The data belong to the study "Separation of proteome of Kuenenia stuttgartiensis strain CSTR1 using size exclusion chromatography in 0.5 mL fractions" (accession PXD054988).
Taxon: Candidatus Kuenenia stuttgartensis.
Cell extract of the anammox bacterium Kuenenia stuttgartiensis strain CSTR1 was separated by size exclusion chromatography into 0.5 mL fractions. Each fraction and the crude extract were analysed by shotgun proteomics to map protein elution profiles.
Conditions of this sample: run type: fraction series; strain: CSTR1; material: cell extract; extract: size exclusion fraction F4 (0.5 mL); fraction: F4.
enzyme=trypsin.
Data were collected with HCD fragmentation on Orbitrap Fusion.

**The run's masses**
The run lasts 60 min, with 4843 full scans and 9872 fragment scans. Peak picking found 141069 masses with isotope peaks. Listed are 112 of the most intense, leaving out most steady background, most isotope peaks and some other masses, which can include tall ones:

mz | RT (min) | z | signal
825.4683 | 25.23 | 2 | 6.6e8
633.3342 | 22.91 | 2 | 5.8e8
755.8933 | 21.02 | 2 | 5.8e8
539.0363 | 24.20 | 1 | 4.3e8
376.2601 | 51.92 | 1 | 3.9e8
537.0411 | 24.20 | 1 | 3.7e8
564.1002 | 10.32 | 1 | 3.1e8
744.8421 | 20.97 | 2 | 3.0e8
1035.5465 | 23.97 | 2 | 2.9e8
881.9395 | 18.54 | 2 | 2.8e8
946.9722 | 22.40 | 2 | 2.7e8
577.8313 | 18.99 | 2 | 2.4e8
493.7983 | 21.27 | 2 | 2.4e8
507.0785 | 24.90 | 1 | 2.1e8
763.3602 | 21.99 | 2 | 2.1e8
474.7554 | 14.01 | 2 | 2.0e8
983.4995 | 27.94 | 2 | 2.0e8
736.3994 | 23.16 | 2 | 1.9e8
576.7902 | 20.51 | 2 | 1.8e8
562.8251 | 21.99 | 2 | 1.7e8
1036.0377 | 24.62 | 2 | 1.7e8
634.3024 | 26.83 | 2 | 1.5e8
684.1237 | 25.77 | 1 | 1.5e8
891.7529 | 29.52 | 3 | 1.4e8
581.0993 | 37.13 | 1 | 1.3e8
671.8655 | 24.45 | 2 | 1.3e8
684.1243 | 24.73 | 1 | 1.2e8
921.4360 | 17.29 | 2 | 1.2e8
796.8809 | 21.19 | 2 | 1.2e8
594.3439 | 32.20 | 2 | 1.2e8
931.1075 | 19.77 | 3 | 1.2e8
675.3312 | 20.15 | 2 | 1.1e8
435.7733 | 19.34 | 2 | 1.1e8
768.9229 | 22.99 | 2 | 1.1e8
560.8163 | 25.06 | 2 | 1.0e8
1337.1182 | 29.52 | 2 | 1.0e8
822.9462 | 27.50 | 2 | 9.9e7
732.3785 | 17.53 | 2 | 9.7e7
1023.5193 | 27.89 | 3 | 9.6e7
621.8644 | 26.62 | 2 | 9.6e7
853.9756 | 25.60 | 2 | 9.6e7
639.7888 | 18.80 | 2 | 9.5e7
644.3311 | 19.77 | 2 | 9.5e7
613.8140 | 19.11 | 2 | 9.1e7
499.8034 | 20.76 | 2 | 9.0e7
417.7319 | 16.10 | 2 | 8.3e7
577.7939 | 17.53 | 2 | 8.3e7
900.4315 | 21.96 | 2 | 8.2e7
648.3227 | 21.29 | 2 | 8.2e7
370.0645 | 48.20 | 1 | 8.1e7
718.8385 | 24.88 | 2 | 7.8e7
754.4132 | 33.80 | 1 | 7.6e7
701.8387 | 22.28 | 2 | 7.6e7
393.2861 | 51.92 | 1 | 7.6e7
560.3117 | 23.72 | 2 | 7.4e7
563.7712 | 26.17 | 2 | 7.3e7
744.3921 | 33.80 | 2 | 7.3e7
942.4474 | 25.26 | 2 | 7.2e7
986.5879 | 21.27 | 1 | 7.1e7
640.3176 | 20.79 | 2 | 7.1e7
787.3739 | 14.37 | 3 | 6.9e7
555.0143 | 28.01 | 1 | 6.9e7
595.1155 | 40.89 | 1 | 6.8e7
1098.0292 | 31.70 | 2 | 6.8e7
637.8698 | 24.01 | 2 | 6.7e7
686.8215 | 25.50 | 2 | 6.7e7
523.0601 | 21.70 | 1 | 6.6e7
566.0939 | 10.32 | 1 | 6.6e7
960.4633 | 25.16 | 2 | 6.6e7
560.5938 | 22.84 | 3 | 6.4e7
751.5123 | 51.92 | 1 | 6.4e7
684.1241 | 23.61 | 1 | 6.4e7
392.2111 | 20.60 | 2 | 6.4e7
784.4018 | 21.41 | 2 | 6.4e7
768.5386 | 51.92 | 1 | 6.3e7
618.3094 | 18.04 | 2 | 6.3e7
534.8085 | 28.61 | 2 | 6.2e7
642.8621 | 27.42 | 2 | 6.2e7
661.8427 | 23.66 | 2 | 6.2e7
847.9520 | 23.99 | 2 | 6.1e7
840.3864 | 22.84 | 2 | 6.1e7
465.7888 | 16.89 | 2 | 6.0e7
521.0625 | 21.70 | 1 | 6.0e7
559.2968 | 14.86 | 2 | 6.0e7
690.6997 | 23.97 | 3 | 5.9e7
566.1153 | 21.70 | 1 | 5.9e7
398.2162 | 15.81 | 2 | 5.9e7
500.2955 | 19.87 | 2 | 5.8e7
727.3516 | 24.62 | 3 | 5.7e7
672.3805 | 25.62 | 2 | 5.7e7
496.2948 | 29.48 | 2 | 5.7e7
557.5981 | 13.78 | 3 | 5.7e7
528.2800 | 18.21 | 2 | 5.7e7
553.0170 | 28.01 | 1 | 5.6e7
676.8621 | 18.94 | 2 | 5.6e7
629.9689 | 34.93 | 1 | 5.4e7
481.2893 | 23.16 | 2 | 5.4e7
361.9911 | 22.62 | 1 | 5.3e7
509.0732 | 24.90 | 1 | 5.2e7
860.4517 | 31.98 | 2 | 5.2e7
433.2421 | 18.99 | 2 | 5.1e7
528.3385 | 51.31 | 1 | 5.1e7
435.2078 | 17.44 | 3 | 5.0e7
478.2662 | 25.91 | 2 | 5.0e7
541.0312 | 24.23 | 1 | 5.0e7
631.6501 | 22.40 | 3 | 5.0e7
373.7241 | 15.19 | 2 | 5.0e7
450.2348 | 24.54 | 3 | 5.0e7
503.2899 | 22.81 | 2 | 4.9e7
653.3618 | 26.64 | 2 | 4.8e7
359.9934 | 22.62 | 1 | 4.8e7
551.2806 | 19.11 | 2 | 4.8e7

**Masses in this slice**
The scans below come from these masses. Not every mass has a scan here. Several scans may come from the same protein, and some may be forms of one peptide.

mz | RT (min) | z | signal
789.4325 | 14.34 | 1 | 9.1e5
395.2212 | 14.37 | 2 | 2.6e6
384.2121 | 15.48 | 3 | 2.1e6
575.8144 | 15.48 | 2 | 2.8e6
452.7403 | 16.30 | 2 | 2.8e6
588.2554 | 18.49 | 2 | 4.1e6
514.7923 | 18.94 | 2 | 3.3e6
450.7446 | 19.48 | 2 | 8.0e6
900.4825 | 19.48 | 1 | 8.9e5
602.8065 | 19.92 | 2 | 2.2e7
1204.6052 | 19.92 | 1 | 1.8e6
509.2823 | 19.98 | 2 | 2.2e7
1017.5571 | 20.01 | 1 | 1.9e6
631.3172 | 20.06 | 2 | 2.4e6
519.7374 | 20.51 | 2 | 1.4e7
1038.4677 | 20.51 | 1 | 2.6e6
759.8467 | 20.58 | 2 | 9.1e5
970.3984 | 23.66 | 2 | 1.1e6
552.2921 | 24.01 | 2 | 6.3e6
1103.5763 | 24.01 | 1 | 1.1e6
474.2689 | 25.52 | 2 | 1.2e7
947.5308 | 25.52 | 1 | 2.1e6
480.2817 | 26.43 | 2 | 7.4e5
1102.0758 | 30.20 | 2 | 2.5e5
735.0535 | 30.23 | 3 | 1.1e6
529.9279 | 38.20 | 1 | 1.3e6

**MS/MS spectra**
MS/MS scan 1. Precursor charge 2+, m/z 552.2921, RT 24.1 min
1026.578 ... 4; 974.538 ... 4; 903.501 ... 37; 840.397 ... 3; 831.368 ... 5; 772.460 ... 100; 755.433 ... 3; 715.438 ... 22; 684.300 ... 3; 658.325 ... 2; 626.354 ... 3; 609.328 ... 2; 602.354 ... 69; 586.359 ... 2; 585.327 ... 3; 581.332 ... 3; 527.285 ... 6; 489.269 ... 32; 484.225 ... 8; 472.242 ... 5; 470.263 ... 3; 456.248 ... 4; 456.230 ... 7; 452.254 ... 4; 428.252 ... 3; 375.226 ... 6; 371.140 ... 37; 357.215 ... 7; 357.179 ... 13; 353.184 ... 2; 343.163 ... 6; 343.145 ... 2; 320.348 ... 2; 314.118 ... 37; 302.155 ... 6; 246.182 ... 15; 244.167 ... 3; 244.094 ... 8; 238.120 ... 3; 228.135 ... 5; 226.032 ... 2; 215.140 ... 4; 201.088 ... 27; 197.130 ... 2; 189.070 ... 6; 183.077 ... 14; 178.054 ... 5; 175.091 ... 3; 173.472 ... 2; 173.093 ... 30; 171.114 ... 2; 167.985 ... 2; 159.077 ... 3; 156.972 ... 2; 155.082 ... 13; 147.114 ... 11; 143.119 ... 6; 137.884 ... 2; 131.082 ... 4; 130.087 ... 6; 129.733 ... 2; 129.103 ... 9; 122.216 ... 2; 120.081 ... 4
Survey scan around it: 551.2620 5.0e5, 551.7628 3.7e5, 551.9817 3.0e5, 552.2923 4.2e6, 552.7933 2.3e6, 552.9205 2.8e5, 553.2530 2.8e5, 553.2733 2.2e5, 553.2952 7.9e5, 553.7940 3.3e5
Proposed sequence: EAMGLLNEVK [99%]
Protein: RNA polymerase alpha subunit C-terminal domain-containing protein (KsCSTR_05280, Q1Q053, Kuenenia stuttgartiensis)
Peak assignments: 129.103 is y1-H2O, 130.087 is y1-NH3, 143.119 is internal GL-CO, 147.114 is y1, 171.114 is internal GL, 173.093 is a2, 183.077 is b2-H2O, 189.070 is internal MG, 201.088 is b2, 228.135 is internal LN, 244.094 is internal NE, 246.182 is y2, 302.155 is internal MGL, 314.118 is b3-H2O, 343.163 is internal NEV, 357.179 is internal LNE, 357.215 is y3-H2O, 371.140 is b4-H2O, 375.226 is y3, 452.254 is y8²⁺, 456.248 is internal LNEV, 470.263 is internal LLNE, 472.242 is y4-NH3, 484.225 is b5-H2O, 489.269 is y4, 585.327 is y5-NH3, 602.354 is y5, 715.438 is y6, 755.433 is y7-NH3, 772.460 is y7, 840.397 is b8-H2O, 903.501 is y8, 974.538 is y9

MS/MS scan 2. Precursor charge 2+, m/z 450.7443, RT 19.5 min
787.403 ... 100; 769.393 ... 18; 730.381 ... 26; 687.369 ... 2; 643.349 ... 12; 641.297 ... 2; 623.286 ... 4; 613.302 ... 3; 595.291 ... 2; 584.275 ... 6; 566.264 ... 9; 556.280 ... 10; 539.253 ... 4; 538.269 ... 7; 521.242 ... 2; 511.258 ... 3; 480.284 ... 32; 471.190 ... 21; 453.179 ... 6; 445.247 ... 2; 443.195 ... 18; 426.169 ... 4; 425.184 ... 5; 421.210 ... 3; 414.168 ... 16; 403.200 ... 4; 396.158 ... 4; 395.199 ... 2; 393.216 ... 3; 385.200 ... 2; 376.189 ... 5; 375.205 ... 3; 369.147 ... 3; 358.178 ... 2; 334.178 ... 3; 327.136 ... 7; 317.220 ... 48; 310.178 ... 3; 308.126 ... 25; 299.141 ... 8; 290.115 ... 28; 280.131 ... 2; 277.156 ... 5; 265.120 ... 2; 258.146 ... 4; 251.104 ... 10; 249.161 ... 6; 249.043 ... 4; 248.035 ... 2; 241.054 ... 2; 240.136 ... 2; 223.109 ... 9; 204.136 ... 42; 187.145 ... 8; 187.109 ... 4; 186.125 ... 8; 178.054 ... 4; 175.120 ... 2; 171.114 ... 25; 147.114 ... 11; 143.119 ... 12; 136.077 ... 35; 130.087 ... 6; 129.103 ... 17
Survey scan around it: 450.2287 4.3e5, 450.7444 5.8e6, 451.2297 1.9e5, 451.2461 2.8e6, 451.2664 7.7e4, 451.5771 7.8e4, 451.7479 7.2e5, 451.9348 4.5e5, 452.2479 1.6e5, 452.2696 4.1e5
Proposed sequence: IGSYYLGK [99%]
Protein: RNA polymerase alpha subunit C-terminal domain-containing protein (KsCSTR_05280, Q1Q053, Kuenenia stuttgartiensis)
Peak assignments: 129.103 is y1-H2O, 130.087 is y1-NH3, 136.077 is imm Y, 143.119 is a2, 147.114 is y1, 171.114 is b2, 186.125 is y2-H2O, 187.109 is y2-NH3, 204.136 is y2, 223.109 is internal SY-CO, 240.136 is b3-H2O, 249.161 is internal YL-CO, 251.104 is internal SY, 258.146 is b3, 277.156 is internal YL, 290.115 is internal GSY-H2O, 299.141 is internal YY-CO, 308.126 is internal GSY, 317.220 is y3, 327.136 is internal YY, 334.178 is internal YLG, 385.200 is y7-H2O²⁺, 393.216 is a4, 396.158 is internal SYY-H2O, 403.200 is b4-H2O, 414.168 is internal SYY, 421.210 is b4, 471.190 is internal GSYY, 480.284 is y4, 556.280 is a5, 566.264 is b5-H2O, 584.275 is b5, 643.349 is y5, 730.381 is y6, 769.393 is y7-H2O, 787.403 is y7

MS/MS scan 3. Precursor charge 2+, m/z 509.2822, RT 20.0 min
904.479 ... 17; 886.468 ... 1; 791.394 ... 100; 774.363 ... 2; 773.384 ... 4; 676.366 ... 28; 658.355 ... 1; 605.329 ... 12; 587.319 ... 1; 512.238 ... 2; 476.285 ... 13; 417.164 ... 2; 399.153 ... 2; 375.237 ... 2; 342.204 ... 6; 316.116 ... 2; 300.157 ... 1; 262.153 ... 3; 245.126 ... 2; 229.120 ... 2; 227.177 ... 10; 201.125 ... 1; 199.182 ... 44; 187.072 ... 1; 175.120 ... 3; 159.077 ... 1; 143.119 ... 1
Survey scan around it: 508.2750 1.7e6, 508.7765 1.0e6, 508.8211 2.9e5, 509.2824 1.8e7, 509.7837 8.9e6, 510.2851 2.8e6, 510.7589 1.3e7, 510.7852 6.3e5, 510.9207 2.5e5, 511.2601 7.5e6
Proposed sequence: LLDAETISR [99%]
Protein: RNA polymerase alpha subunit C-terminal domain-containing protein (KsCSTR_05280, Q1Q053, Kuenenia stuttgartiensis)
Peak assignments: 159.077 is internal DA-CO, 175.120 is y1, 187.072 is internal DA, 199.182 is a2, 201.125 is internal IS, 227.177 is b2, 229.120 is internal LD, 245.126 is y2-NH3, 262.153 is y2, 300.157 is internal LDA, 316.116 is internal DAE, 342.204 is b3, 375.237 is y3, 417.164 is internal DAET, 476.285 is y4, 587.319 is y5-H2O, 605.329 is y5, 658.355 is y6-H2O, 676.366 is y6, 773.384 is y7-H2O, 774.363 is y7-NH3, 791.394 is y7, 886.468 is y8-H2O, 904.479 is y8

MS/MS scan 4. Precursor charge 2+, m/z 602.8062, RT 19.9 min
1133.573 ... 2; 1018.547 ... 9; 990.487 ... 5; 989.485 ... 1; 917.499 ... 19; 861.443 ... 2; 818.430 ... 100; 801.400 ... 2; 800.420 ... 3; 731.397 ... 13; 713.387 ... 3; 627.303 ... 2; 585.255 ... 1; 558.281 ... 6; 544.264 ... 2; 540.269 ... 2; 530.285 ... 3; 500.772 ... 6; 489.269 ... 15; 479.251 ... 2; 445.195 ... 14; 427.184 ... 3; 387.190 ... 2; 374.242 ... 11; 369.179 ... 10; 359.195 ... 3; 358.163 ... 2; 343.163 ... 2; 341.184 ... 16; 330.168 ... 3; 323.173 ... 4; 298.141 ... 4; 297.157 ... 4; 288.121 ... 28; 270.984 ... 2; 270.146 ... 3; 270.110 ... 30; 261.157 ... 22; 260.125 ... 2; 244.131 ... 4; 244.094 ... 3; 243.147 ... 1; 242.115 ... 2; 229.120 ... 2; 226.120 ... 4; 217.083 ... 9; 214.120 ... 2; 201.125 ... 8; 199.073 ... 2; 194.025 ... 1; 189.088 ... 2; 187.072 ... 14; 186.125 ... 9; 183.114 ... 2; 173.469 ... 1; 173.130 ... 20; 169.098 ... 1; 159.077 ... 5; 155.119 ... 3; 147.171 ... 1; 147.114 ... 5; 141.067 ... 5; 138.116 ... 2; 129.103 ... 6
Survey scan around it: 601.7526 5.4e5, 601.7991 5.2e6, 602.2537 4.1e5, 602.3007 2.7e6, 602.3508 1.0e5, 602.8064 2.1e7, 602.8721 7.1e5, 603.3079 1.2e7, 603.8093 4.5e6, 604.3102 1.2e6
Proposed sequence: ADTVSELDINK [99%]
Protein: RNA polymerase alpha subunit C-terminal domain-containing protein (KsCSTR_05280, Q1Q053, Kuenenia stuttgartiensis)
Peak assignments: 129.103 is y1-H2O, 147.114 is y1, 159.077 is a2, 173.130 is internal TV-CO, 183.114 is internal TV-H2O, 187.072 is b2, 189.088 is internal DT-CO, 199.073 is internal DT-H2O, 201.125 is internal TV, 217.083 is internal DT, 229.120 is internal LD, 243.147 is y2-H2O, 244.131 is y2-NH3, 260.125 is a3, 261.157 is y2, 270.110 is b3-H2O, 288.121 is b3, 330.168 is internal SEL, 343.163 is internal DIN, 358.163 is internal ELD, 359.195 is a4, 369.179 is b4-H2O, 374.242 is y3, 387.190 is b4, 445.195 is internal SELD, 489.269 is y4, 500.772 is y9-H2O²⁺, 558.281 is y10-H2O²⁺, 585.255 is b6-H2O, 713.387 is y6-H2O, 731.397 is y6, 800.420 is y7-H2O, 801.400 is y7-NH3, 818.430 is y7, 917.499 is y8, 1018.547 is y9, 1133.573 is y10

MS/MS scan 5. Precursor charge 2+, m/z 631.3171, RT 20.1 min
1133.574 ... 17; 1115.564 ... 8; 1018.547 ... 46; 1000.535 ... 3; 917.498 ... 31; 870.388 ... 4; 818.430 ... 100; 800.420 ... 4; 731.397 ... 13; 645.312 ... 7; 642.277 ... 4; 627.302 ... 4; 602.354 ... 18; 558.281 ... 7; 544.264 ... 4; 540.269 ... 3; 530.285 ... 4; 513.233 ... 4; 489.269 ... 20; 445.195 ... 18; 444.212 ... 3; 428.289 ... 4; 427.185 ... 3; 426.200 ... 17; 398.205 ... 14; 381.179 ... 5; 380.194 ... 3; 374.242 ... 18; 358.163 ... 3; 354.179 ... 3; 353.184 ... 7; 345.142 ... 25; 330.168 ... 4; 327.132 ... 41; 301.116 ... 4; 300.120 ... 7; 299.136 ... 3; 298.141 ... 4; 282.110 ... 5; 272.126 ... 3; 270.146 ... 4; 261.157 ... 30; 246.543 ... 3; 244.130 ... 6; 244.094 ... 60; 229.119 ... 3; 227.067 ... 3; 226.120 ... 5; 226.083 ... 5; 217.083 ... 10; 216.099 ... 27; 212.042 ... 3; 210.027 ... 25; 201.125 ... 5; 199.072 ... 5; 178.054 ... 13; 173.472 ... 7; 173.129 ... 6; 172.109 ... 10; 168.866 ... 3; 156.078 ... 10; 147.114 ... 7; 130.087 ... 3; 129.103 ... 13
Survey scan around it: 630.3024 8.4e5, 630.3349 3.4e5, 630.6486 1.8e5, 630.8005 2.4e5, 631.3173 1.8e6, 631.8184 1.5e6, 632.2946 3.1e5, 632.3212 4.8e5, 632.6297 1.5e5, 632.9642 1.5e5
Relative to scan 4, the neutral mass is about 57.02 Da heavier. Recurring here: scan 4's y2, y3, y4, y6, y7, y8, y9 and y10. Moved by the same mass: scan 4's b2 to 244.094, b3 to 345.142, b4 to 444.212.
Proposed sequence: [+57.0215]-ADTVSELDINK [65%]
Protein: RNA polymerase alpha subunit C-terminal domain-containing protein (KsCSTR_05280, Q1Q053, Kuenenia stuttgartiensis), if the peptide is right
Peak assignments: 129.103 is y1-H2O, 130.087 is y1-NH3, 147.114 is y1, 173.129 is internal TV-CO, 199.072 is internal DT-H2O, 201.125 is internal TV, 216.099 is a2, 217.083 is internal DT, 226.083 is b2-H2O, 229.119 is internal LD, 244.094 is b2, 244.130 is y2-NH3, 261.157 is y2, 327.132 is b3-H2O, 330.168 is internal SEL, 345.142 is b3, 358.163 is internal ELD, 374.242 is y3, 426.200 is b4-H2O, 444.212 is b4, 445.195 is internal SELD, 489.269 is y4, 513.233 is b5-H2O, 558.281 is y10-H2O²⁺, 602.354 is y5, 642.277 is b6-H2O, 731.397 is y6, 800.420 is y7-H2O, 818.430 is y7, 870.388 is b8-H2O, 917.498 is y8, 1000.535 is y9-H2O, 1018.547 is y9, 1115.564 is y10-H2O, 1133.574 is y10

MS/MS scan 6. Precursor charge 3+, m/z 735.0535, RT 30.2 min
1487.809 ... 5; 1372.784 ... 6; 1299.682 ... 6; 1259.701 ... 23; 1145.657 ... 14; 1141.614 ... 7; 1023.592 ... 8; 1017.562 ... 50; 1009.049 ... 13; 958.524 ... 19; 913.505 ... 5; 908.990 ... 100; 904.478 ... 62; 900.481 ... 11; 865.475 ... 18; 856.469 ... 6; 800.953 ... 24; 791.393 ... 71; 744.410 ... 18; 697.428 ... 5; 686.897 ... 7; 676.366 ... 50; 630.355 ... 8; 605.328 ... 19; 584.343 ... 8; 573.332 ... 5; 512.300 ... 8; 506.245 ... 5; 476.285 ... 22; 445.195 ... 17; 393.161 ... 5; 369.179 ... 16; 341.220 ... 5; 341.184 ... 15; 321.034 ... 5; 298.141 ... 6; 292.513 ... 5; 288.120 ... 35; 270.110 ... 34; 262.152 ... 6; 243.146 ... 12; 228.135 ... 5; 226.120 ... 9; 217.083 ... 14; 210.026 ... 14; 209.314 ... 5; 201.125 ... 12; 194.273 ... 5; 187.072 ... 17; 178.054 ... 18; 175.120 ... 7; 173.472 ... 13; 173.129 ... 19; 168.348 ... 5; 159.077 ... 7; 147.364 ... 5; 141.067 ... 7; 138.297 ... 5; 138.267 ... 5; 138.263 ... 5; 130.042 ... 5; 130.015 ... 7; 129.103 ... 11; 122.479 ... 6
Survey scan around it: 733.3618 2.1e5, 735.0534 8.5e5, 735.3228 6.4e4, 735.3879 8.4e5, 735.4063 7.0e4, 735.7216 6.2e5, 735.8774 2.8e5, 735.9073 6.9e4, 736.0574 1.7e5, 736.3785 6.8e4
Compared with scan 4, this peptide measures about 998.54 Da heavier. The peaks in common include scan 4's b2 and b3. Moved by the same mass: scan 4's y1 to 1145.657 (y10 here), y2 to 1259.701 (y11 here), y3 to 1372.784 (y12 here), y4 to 1487.809 (y13 here).
Proposed sequence: ADTVSELDINKLLDAETISR [99%]
Protein: RNA polymerase alpha subunit C-terminal domain-containing protein (KsCSTR_05280, Q1Q053, Kuenenia stuttgartiensis)
Peak assignments: 159.077 is a2, 173.129 is internal TV-CO, 175.120 is y1, 187.072 is b2, 201.125 is internal TV, 217.083 is internal DT, 228.135 is internal IN, 243.146 is internal NK, 262.152 is y2, 270.110 is b3-H2O, 288.120 is b3, 369.179 is b4-H2O, 445.195 is internal SELD, 476.285 is y4, 573.332 is y10²⁺, 605.328 is y5, 630.355 is y11²⁺, 676.366 is y6, 686.897 is y12²⁺, 744.410 is y13²⁺, 791.393 is y7, 800.953 is y14²⁺, 856.469 is y15-H2O²⁺, 865.475 is y15²⁺, 900.481 is y16-NH3²⁺, 904.478 is y8, 908.990 is y16²⁺, 958.524 is y17²⁺, 1009.049 is y18²⁺, 1017.562 is y9, 1145.657 is y10, 1259.701 is y11, 1299.682 is b12, 1372.784 is y12, 1487.809 is y13

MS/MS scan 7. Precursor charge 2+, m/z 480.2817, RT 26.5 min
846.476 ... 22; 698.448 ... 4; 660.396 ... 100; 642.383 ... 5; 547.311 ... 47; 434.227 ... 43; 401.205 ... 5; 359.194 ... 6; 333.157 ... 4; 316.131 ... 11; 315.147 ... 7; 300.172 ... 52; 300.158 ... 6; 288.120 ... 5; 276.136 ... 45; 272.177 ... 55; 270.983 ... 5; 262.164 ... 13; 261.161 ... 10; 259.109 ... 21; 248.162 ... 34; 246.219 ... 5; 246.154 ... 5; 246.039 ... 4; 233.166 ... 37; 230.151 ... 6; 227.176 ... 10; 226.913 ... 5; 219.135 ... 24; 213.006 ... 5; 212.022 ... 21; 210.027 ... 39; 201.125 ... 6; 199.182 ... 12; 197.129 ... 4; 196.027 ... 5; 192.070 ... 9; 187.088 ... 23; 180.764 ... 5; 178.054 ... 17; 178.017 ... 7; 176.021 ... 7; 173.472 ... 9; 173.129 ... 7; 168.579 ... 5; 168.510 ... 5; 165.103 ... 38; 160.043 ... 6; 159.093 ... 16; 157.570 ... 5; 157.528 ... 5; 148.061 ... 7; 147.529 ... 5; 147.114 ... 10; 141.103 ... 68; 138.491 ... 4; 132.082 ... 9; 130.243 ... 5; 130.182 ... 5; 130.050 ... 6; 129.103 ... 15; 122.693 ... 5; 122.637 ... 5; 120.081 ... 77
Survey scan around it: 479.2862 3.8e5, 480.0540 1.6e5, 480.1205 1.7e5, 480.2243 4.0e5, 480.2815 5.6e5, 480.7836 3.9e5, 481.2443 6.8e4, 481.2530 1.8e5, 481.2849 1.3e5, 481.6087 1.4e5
Proposed sequence: LWIIGETK [99%]
Protein: RNA polymerase alpha subunit C-terminal domain-containing protein (KsCSTR_05280, Q1Q053, Kuenenia stuttgartiensis)
Peak assignments: 129.103 is y1-H2O, 147.114 is y1, 159.093 is imm W, 230.151 is y2-H2O, 248.162 is y2, 272.177 is a2, 288.120 is internal GET, 300.158 is internal IGE, 300.172 is b2, 359.194 is y3-H2O, 401.205 is internal IGET, 434.227 is y4, 547.311 is y5, 642.383 is y6-H2O, 660.396 is y6, 846.476 is y7

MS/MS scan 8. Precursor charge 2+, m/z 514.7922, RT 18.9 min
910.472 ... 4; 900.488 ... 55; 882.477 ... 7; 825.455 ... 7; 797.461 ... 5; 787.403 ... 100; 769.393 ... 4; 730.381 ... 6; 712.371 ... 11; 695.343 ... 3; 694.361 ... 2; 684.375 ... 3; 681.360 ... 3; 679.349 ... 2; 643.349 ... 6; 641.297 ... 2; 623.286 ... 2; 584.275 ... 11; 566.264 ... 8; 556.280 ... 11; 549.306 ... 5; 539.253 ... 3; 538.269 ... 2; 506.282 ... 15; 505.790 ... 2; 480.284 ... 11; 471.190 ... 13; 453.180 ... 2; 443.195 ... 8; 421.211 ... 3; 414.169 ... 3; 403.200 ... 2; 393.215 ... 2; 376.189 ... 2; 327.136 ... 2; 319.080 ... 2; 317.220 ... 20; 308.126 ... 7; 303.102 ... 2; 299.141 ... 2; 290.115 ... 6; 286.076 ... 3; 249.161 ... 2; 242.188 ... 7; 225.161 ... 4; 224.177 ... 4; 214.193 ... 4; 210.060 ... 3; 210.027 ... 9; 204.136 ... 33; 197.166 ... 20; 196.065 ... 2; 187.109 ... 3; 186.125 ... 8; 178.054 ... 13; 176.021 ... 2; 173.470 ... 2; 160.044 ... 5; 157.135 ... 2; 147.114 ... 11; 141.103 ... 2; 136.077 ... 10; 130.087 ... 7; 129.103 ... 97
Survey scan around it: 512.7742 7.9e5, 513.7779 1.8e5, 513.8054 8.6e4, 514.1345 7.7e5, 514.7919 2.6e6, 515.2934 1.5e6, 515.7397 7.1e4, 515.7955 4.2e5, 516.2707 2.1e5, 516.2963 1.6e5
Relative to scan 2, this peptide measures about 128.10 Da heavier. Recurring here: that scan's y1, y2, y3, y4, y5, y6 and y7. Shifted by that mass: that scan's b4 to 549.306 (b5 here), b5 to 712.371 (b6 here).
Proposed sequence: KIGSYYLGK [99%]
Protein: RNA polymerase alpha subunit C-terminal domain-containing protein (KsCSTR_05280, Q1Q053, Kuenenia stuttgartiensis)
Peak assignments: 129.103 is y1-H2O, 130.087 is y1-NH3, 136.077 is imm Y, 147.114 is y1, 186.125 is y2-H2O, 187.109 is y2-NH3, 204.136 is y2, 214.193 is a2, 224.177 is b2-H2O, 225.161 is b2-NH3, 242.188 is b2, 290.115 is internal GSY-H2O, 299.141 is internal YY-CO, 308.126 is internal GSY, 317.220 is y3, 327.136 is internal YY, 414.169 is internal SYY, 421.211 is internal IGSY, 471.190 is internal GSYY, 480.284 is y4, 505.790 is prec-H2O²⁺, 506.282 is prec-NH3²⁺, 549.306 is b5, 643.349 is y5, 684.375 is a6, 694.361 is b6-H2O, 695.343 is b6-NH3, 712.371 is b6, 730.381 is y6, 769.393 is y7-H2O, 787.403 is y7, 797.461 is a7, 825.455 is b7, 882.477 is b8, 900.488 is y8

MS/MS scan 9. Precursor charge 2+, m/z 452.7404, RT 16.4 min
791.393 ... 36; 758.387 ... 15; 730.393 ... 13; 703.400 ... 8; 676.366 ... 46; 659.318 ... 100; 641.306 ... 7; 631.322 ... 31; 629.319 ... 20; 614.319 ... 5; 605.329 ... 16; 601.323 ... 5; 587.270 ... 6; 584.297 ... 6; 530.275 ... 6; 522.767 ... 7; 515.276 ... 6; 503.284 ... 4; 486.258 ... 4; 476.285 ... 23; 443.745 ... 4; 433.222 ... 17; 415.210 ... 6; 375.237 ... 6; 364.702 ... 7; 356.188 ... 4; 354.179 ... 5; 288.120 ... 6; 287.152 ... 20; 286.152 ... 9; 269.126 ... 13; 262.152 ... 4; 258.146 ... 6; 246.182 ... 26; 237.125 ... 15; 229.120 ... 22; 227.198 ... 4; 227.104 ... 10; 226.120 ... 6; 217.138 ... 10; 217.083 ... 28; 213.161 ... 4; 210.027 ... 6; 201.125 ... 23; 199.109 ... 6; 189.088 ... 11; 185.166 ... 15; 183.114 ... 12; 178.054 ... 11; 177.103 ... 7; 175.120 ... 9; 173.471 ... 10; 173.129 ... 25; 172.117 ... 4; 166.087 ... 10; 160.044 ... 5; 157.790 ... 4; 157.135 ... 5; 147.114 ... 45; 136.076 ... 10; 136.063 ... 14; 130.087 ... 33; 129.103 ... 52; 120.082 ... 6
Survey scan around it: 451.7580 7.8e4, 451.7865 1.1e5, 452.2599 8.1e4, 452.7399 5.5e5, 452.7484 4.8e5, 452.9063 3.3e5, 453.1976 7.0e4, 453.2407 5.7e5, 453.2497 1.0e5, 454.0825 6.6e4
Relative to scan 3, this peptide measures about 113.08 Da lighter. Recurring here: scan 3's y1, y2, y3, y4, y5, y6 and y7. Moved by the same mass: that scan's b3 to 229.120 (b2 here).
Proposed sequence: LDAETISR [99%]
Protein: RNA polymerase alpha subunit C-terminal domain-containing protein (KsCSTR_05280, Q1Q053, Kuenenia stuttgartiensis)
Peak assignments: 175.120 is y1, 201.125 is a2, 229.120 is b2, 262.152 is y2, 375.237 is y3, 476.285 is y4, 605.329 is y5, 676.366 is y6, 791.393 is y7

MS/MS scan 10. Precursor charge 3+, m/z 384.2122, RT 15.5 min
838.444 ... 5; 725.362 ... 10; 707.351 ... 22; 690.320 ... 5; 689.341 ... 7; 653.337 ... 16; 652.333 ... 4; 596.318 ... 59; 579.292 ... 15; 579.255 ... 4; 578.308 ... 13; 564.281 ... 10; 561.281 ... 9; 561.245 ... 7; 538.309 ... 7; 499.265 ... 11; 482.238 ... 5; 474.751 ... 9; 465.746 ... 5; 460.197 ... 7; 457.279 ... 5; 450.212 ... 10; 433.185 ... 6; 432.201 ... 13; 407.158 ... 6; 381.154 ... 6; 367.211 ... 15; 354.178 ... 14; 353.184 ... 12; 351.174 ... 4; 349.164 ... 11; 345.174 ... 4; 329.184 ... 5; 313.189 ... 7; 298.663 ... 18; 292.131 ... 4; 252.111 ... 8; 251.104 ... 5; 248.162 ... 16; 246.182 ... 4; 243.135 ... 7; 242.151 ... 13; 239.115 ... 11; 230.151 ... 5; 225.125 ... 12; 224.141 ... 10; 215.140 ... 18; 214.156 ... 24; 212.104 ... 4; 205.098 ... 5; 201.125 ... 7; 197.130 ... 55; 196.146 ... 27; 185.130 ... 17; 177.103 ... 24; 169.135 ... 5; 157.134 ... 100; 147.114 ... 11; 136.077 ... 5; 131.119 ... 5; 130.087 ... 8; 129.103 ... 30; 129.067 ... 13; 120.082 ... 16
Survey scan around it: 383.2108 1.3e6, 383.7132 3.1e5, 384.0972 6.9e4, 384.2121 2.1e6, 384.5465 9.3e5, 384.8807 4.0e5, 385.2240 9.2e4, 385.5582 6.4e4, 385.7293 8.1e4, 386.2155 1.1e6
Proposed sequence: ALQIEPNHTK [99%]
Protein: RNA polymerase alpha subunit C-terminal domain-containing protein (KsCSTR_05280, Q1Q053, Kuenenia stuttgartiensis)
Peak assignments: 129.103 is y1-H2O, 130.087 is y1-NH3, 147.114 is y1, 157.134 is a2, 185.130 is b2, 212.104 is internal PN, 214.156 is internal LQ-CO, 215.140 is internal IE-CO, 225.125 is internal IE-H2O, 230.151 is y2-H2O, 239.115 is internal HT, 242.151 is internal LQ, 243.135 is internal IE, 248.162 is y2, 252.111 is internal NH, 298.663 is y5²⁺, 313.189 is b3, 349.164 is internal PNH, 354.178 is y6-H2O²⁺, 367.211 is y3-H2O, 450.212 is internal PNHT, 474.751 is y8-H2O²⁺, 482.238 is y4-NH3, 499.265 is y4, 578.308 is y5-H2O, 579.292 is y5-NH3, 596.318 is y5, 707.351 is y6-H2O, 725.362 is y6, 838.444 is y7

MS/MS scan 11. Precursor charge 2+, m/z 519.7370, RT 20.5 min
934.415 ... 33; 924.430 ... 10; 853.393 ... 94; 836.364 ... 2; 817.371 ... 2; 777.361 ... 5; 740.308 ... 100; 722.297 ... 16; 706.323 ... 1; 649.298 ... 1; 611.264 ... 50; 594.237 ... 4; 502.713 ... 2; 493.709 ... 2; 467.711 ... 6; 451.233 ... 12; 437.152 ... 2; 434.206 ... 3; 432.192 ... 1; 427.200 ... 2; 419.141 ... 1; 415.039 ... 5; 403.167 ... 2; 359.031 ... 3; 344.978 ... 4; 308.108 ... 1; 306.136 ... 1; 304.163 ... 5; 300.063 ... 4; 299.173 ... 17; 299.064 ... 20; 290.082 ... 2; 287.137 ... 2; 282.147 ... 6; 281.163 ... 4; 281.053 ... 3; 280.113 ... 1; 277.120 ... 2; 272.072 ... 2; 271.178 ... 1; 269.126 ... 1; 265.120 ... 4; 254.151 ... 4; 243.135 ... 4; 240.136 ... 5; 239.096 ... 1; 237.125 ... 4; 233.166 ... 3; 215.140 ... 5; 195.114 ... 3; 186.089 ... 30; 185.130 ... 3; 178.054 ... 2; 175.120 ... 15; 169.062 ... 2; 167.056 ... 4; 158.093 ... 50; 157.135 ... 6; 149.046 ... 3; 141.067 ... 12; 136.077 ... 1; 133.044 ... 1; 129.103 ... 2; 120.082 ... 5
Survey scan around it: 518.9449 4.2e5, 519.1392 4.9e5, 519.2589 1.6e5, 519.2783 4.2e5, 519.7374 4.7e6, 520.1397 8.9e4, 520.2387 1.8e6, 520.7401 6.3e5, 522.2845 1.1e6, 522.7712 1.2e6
Proposed sequence: NALEC[+57.0215]FER [99%]
Protein: RNA polymerase alpha subunit C-terminal domain-containing protein (KsCSTR_05280, Q1Q053, Kuenenia stuttgartiensis)
Peak assignments: 120.082 is imm F, 133.044 is imm C(cam), 157.135 is internal AL-CO, 158.093 is a2, 169.062 is b2-NH3, 175.120 is y1, 185.130 is internal AL, 186.089 is b2, 215.140 is internal LE-CO, 243.135 is internal LE, 271.178 is a3, 272.072 is internal EC[+57.0215]-H2O, 277.120 is internal FE, 280.113 is internal C[+57.0215]F-CO, 281.163 is b3-H2O, 282.147 is b3-NH3, 287.137 is y2-NH3, 290.082 is internal EC[+57.0215], 299.173 is b3, 304.163 is y2, 306.136 is y4²⁺, 308.108 is internal C[+57.0215]F, 403.167 is internal LEC[+57.0215], 419.141 is internal EC[+57.0215]F-H2O, 427.200 is y6²⁺, 434.206 is y3-NH3, 437.152 is internal EC[+57.0215]F, 451.233 is y3, 594.237 is y4-NH3, 611.264 is y4, 722.297 is y5-H2O, 740.308 is y5, 836.364 is y6-NH3, 853.393 is y6, 924.430 is y7

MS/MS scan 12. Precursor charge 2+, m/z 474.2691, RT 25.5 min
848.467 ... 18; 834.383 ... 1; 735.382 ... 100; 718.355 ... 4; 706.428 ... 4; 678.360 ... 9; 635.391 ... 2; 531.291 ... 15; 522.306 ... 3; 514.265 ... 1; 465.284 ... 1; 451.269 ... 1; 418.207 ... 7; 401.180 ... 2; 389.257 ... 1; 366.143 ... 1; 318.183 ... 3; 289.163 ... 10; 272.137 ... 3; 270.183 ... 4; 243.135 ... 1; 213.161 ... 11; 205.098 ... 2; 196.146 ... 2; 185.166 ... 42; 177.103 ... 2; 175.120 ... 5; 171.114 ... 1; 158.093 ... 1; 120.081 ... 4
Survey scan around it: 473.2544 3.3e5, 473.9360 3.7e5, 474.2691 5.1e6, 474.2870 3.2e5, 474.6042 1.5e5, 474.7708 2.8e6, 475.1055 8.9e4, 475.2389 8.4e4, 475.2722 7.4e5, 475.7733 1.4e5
Proposed sequence: VLGFLENR [99%]
Protein: RNA polymerase alpha subunit C-terminal domain-containing protein (KsCSTR_05280, Q1Q053, Kuenenia stuttgartiensis)
Peak assignments: 120.081 is imm F, 158.093 is y1-NH3, 171.114 is internal LG, 175.120 is y1, 177.103 is internal GF-CO, 185.166 is a2, 205.098 is internal GF, 213.161 is b2, 243.135 is internal LE, 270.183 is b3, 272.137 is y2-NH3, 289.163 is y2, 318.183 is internal LGF, 401.180 is y3-NH3, 418.207 is y3, 514.265 is y4-NH3, 531.291 is y4, 678.360 is y5, 718.355 is y6-NH3, 735.382 is y6, 848.467 is y7

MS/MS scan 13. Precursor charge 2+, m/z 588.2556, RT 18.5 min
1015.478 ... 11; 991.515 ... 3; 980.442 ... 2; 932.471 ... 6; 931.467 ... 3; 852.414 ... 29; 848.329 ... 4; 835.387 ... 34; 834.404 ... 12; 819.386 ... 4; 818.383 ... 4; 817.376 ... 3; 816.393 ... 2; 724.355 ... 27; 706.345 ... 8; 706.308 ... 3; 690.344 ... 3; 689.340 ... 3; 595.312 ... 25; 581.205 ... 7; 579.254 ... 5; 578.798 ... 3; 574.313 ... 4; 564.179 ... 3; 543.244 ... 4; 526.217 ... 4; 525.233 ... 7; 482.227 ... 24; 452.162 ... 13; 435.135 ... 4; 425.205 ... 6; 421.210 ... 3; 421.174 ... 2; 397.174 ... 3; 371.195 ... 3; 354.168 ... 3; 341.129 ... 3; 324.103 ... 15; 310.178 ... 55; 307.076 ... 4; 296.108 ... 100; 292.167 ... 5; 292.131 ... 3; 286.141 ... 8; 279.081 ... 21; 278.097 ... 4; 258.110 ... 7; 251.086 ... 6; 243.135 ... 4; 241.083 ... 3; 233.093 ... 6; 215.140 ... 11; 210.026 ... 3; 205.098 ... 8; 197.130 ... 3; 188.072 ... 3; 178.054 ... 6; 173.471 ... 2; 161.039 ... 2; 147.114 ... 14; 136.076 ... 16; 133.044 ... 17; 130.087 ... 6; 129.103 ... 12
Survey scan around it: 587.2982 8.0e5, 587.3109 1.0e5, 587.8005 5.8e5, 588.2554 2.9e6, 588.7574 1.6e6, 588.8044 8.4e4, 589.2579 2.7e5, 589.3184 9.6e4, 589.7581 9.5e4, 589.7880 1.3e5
Proposed sequence: C[+57.0215]YQELGDYK [99%]
Protein: RNA polymerase alpha subunit C-terminal domain-containing protein (KsCSTR_05280, Q1Q053, Kuenenia stuttgartiensis)
Peak assignments: 129.103 is y1-H2O, 130.087 is y1-NH3, 133.044 is a1, 136.076 is imm Y, 147.114 is y1, 215.140 is internal EL-CO, 243.135 is internal EL, 258.110 is internal QE, 286.141 is internal LGD, 292.131 is internal YQ, 292.167 is y2-H2O, 296.108 is a2, 310.178 is y2, 324.103 is b2, 354.168 is y6-NH3²⁺, 371.195 is internal QEL, 421.174 is internal YQE, 425.205 is y3, 435.135 is b3-NH3, 452.162 is b3, 482.227 is y4, 564.179 is b4-NH3, 579.254 is prec-H2O²⁺, 581.205 is b4, 595.312 is y5, 706.345 is y6-H2O, 724.355 is y6, 834.404 is y7-H2O, 835.387 is y7-NH3, 848.329 is b7-H2O, 852.414 is y7, 1015.478 is y8

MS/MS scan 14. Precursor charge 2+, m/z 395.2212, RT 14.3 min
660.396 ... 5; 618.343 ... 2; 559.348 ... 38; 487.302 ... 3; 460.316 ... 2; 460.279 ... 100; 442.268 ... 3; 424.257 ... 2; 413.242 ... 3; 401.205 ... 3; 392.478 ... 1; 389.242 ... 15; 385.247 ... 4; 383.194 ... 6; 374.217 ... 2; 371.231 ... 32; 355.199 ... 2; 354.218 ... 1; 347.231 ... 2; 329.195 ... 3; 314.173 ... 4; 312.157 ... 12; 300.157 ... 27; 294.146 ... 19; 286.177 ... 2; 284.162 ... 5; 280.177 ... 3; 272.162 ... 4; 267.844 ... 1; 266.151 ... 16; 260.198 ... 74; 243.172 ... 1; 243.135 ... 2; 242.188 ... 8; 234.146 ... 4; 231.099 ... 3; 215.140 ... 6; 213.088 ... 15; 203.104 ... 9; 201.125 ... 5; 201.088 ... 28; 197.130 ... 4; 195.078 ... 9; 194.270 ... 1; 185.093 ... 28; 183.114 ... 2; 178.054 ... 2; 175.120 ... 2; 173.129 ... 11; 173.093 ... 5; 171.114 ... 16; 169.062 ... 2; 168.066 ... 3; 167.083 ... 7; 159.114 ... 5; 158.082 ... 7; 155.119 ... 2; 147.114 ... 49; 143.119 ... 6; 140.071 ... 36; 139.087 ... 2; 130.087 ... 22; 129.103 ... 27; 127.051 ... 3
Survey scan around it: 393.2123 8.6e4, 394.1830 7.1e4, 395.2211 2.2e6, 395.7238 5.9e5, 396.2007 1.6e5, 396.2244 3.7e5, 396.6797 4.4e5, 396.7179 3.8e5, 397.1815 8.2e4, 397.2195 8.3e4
Proposed sequence: ETVAEIK [99%]
Protein: RNA polymerase alpha subunit C-terminal domain-containing protein (KsCSTR_05280, Q1Q053, Kuenenia stuttgartiensis)
Peak assignments: 129.103 is y1-H2O, 130.087 is y1-NH3, 143.119 is internal VA-CO, 147.114 is y1, 171.114 is internal VA, 173.093 is internal AE-CO, 173.129 is internal TV-CO, 183.114 is internal TV-H2O, 201.088 is internal AE, 201.125 is internal TV, 203.104 is a2, 213.088 is b2-H2O, 215.140 is internal EI-CO, 231.099 is b2, 242.188 is y2-H2O, 243.135 is internal EI, 243.172 is y2-NH3, 260.198 is y2, 272.162 is internal TVA, 280.177 is y5²⁺, 300.157 is internal VAE, 312.157 is b3-H2O, 314.173 is internal AEI, 371.231 is y3-H2O, 383.194 is b4-H2O, 389.242 is y3, 401.205 is b4, 413.242 is internal VAEI, 442.268 is y4-H2O, 460.279 is y4, 559.348 is y5, 660.396 is y6

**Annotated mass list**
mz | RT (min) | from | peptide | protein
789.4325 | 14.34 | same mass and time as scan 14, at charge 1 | ETVAEIK | RNA polymerase alpha subunit C-terminal domain-containing protein (Q1Q053)
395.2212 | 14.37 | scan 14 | ETVAEIK | RNA polymerase alpha subunit C-terminal domain-containing protein (Q1Q053)
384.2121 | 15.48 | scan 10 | ALQIEPNHTK | RNA polymerase alpha subunit C-terminal domain-containing protein (Q1Q053)
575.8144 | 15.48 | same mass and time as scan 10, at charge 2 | ALQIEPNHTK | RNA polymerase alpha subunit C-terminal domain-containing protein (Q1Q053)
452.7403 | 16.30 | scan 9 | LDAETISR | RNA polymerase alpha subunit C-terminal domain-containing protein (Q1Q053)
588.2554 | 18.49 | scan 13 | C[+57.0215]YQELGDYK | RNA polymerase alpha subunit C-terminal domain-containing protein (Q1Q053)
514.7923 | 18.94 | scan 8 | KIGSYYLGK | RNA polymerase alpha subunit C-terminal domain-containing protein (Q1Q053)
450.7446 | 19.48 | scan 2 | IGSYYLGK | RNA polymerase alpha subunit C-terminal domain-containing protein (Q1Q053)
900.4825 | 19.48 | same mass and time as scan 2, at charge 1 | IGSYYLGK | RNA polymerase alpha subunit C-terminal domain-containing protein (Q1Q053)
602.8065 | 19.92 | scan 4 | ADTVSELDINK | RNA polymerase alpha subunit C-terminal domain-containing protein (Q1Q053)
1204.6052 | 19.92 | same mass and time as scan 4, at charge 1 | ADTVSELDINK | RNA polymerase alpha subunit C-terminal domain-containing protein (Q1Q053)
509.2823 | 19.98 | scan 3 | LLDAETISR | RNA polymerase alpha subunit C-terminal domain-containing protein (Q1Q053)
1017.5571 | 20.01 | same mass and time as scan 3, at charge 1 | LLDAETISR | RNA polymerase alpha subunit C-terminal domain-containing protein (Q1Q053)
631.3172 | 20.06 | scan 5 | [+57.0215]-ADTVSELDINK (uncertain) | RNA polymerase alpha subunit C-terminal domain-containing protein (Q1Q053), if the peptide is right
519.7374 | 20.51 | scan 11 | NALEC[+57.0215]FER | RNA polymerase alpha subunit C-terminal domain-containing protein (Q1Q053)
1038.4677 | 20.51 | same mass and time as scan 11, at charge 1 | NALEC[+57.0215]FER | RNA polymerase alpha subunit C-terminal domain-containing protein (Q1Q053)
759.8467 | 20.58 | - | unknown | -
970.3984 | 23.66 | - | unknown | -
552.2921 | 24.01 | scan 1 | EAMGLLNEVK | RNA polymerase alpha subunit C-terminal domain-containing protein (Q1Q053)
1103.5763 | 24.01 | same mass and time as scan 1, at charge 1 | EAMGLLNEVK | RNA polymerase alpha subunit C-terminal domain-containing protein (Q1Q053)
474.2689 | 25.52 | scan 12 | VLGFLENR | RNA polymerase alpha subunit C-terminal domain-containing protein (Q1Q053)
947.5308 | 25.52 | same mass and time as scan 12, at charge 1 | VLGFLENR | RNA polymerase alpha subunit C-terminal domain-containing protein (Q1Q053)
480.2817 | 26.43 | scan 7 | LWIIGETK | RNA polymerase alpha subunit C-terminal domain-containing protein (Q1Q053)
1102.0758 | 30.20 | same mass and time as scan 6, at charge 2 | ADTVSELDINKLLDAETISR | RNA polymerase alpha subunit C-terminal domain-containing protein (Q1Q053)
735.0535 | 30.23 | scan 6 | ADTVSELDINKLLDAETISR | RNA polymerase alpha subunit C-terminal domain-containing protein (Q1Q053)
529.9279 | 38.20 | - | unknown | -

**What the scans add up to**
- Scans 1, 2, 3, 4, 6, 7, 8, 9, 10, 11, 12, 13 and 14: 13 peptides of RNA polymerase alpha subunit C-terminal domain-containing protein (KsCSTR_05280, Q1Q053, Kuenenia stuttgartiensis). These scans cover residues 2-28, 31-38, 72-89, 92-117 and 186-195 of its 380 residues. Scan 5 may belong here too.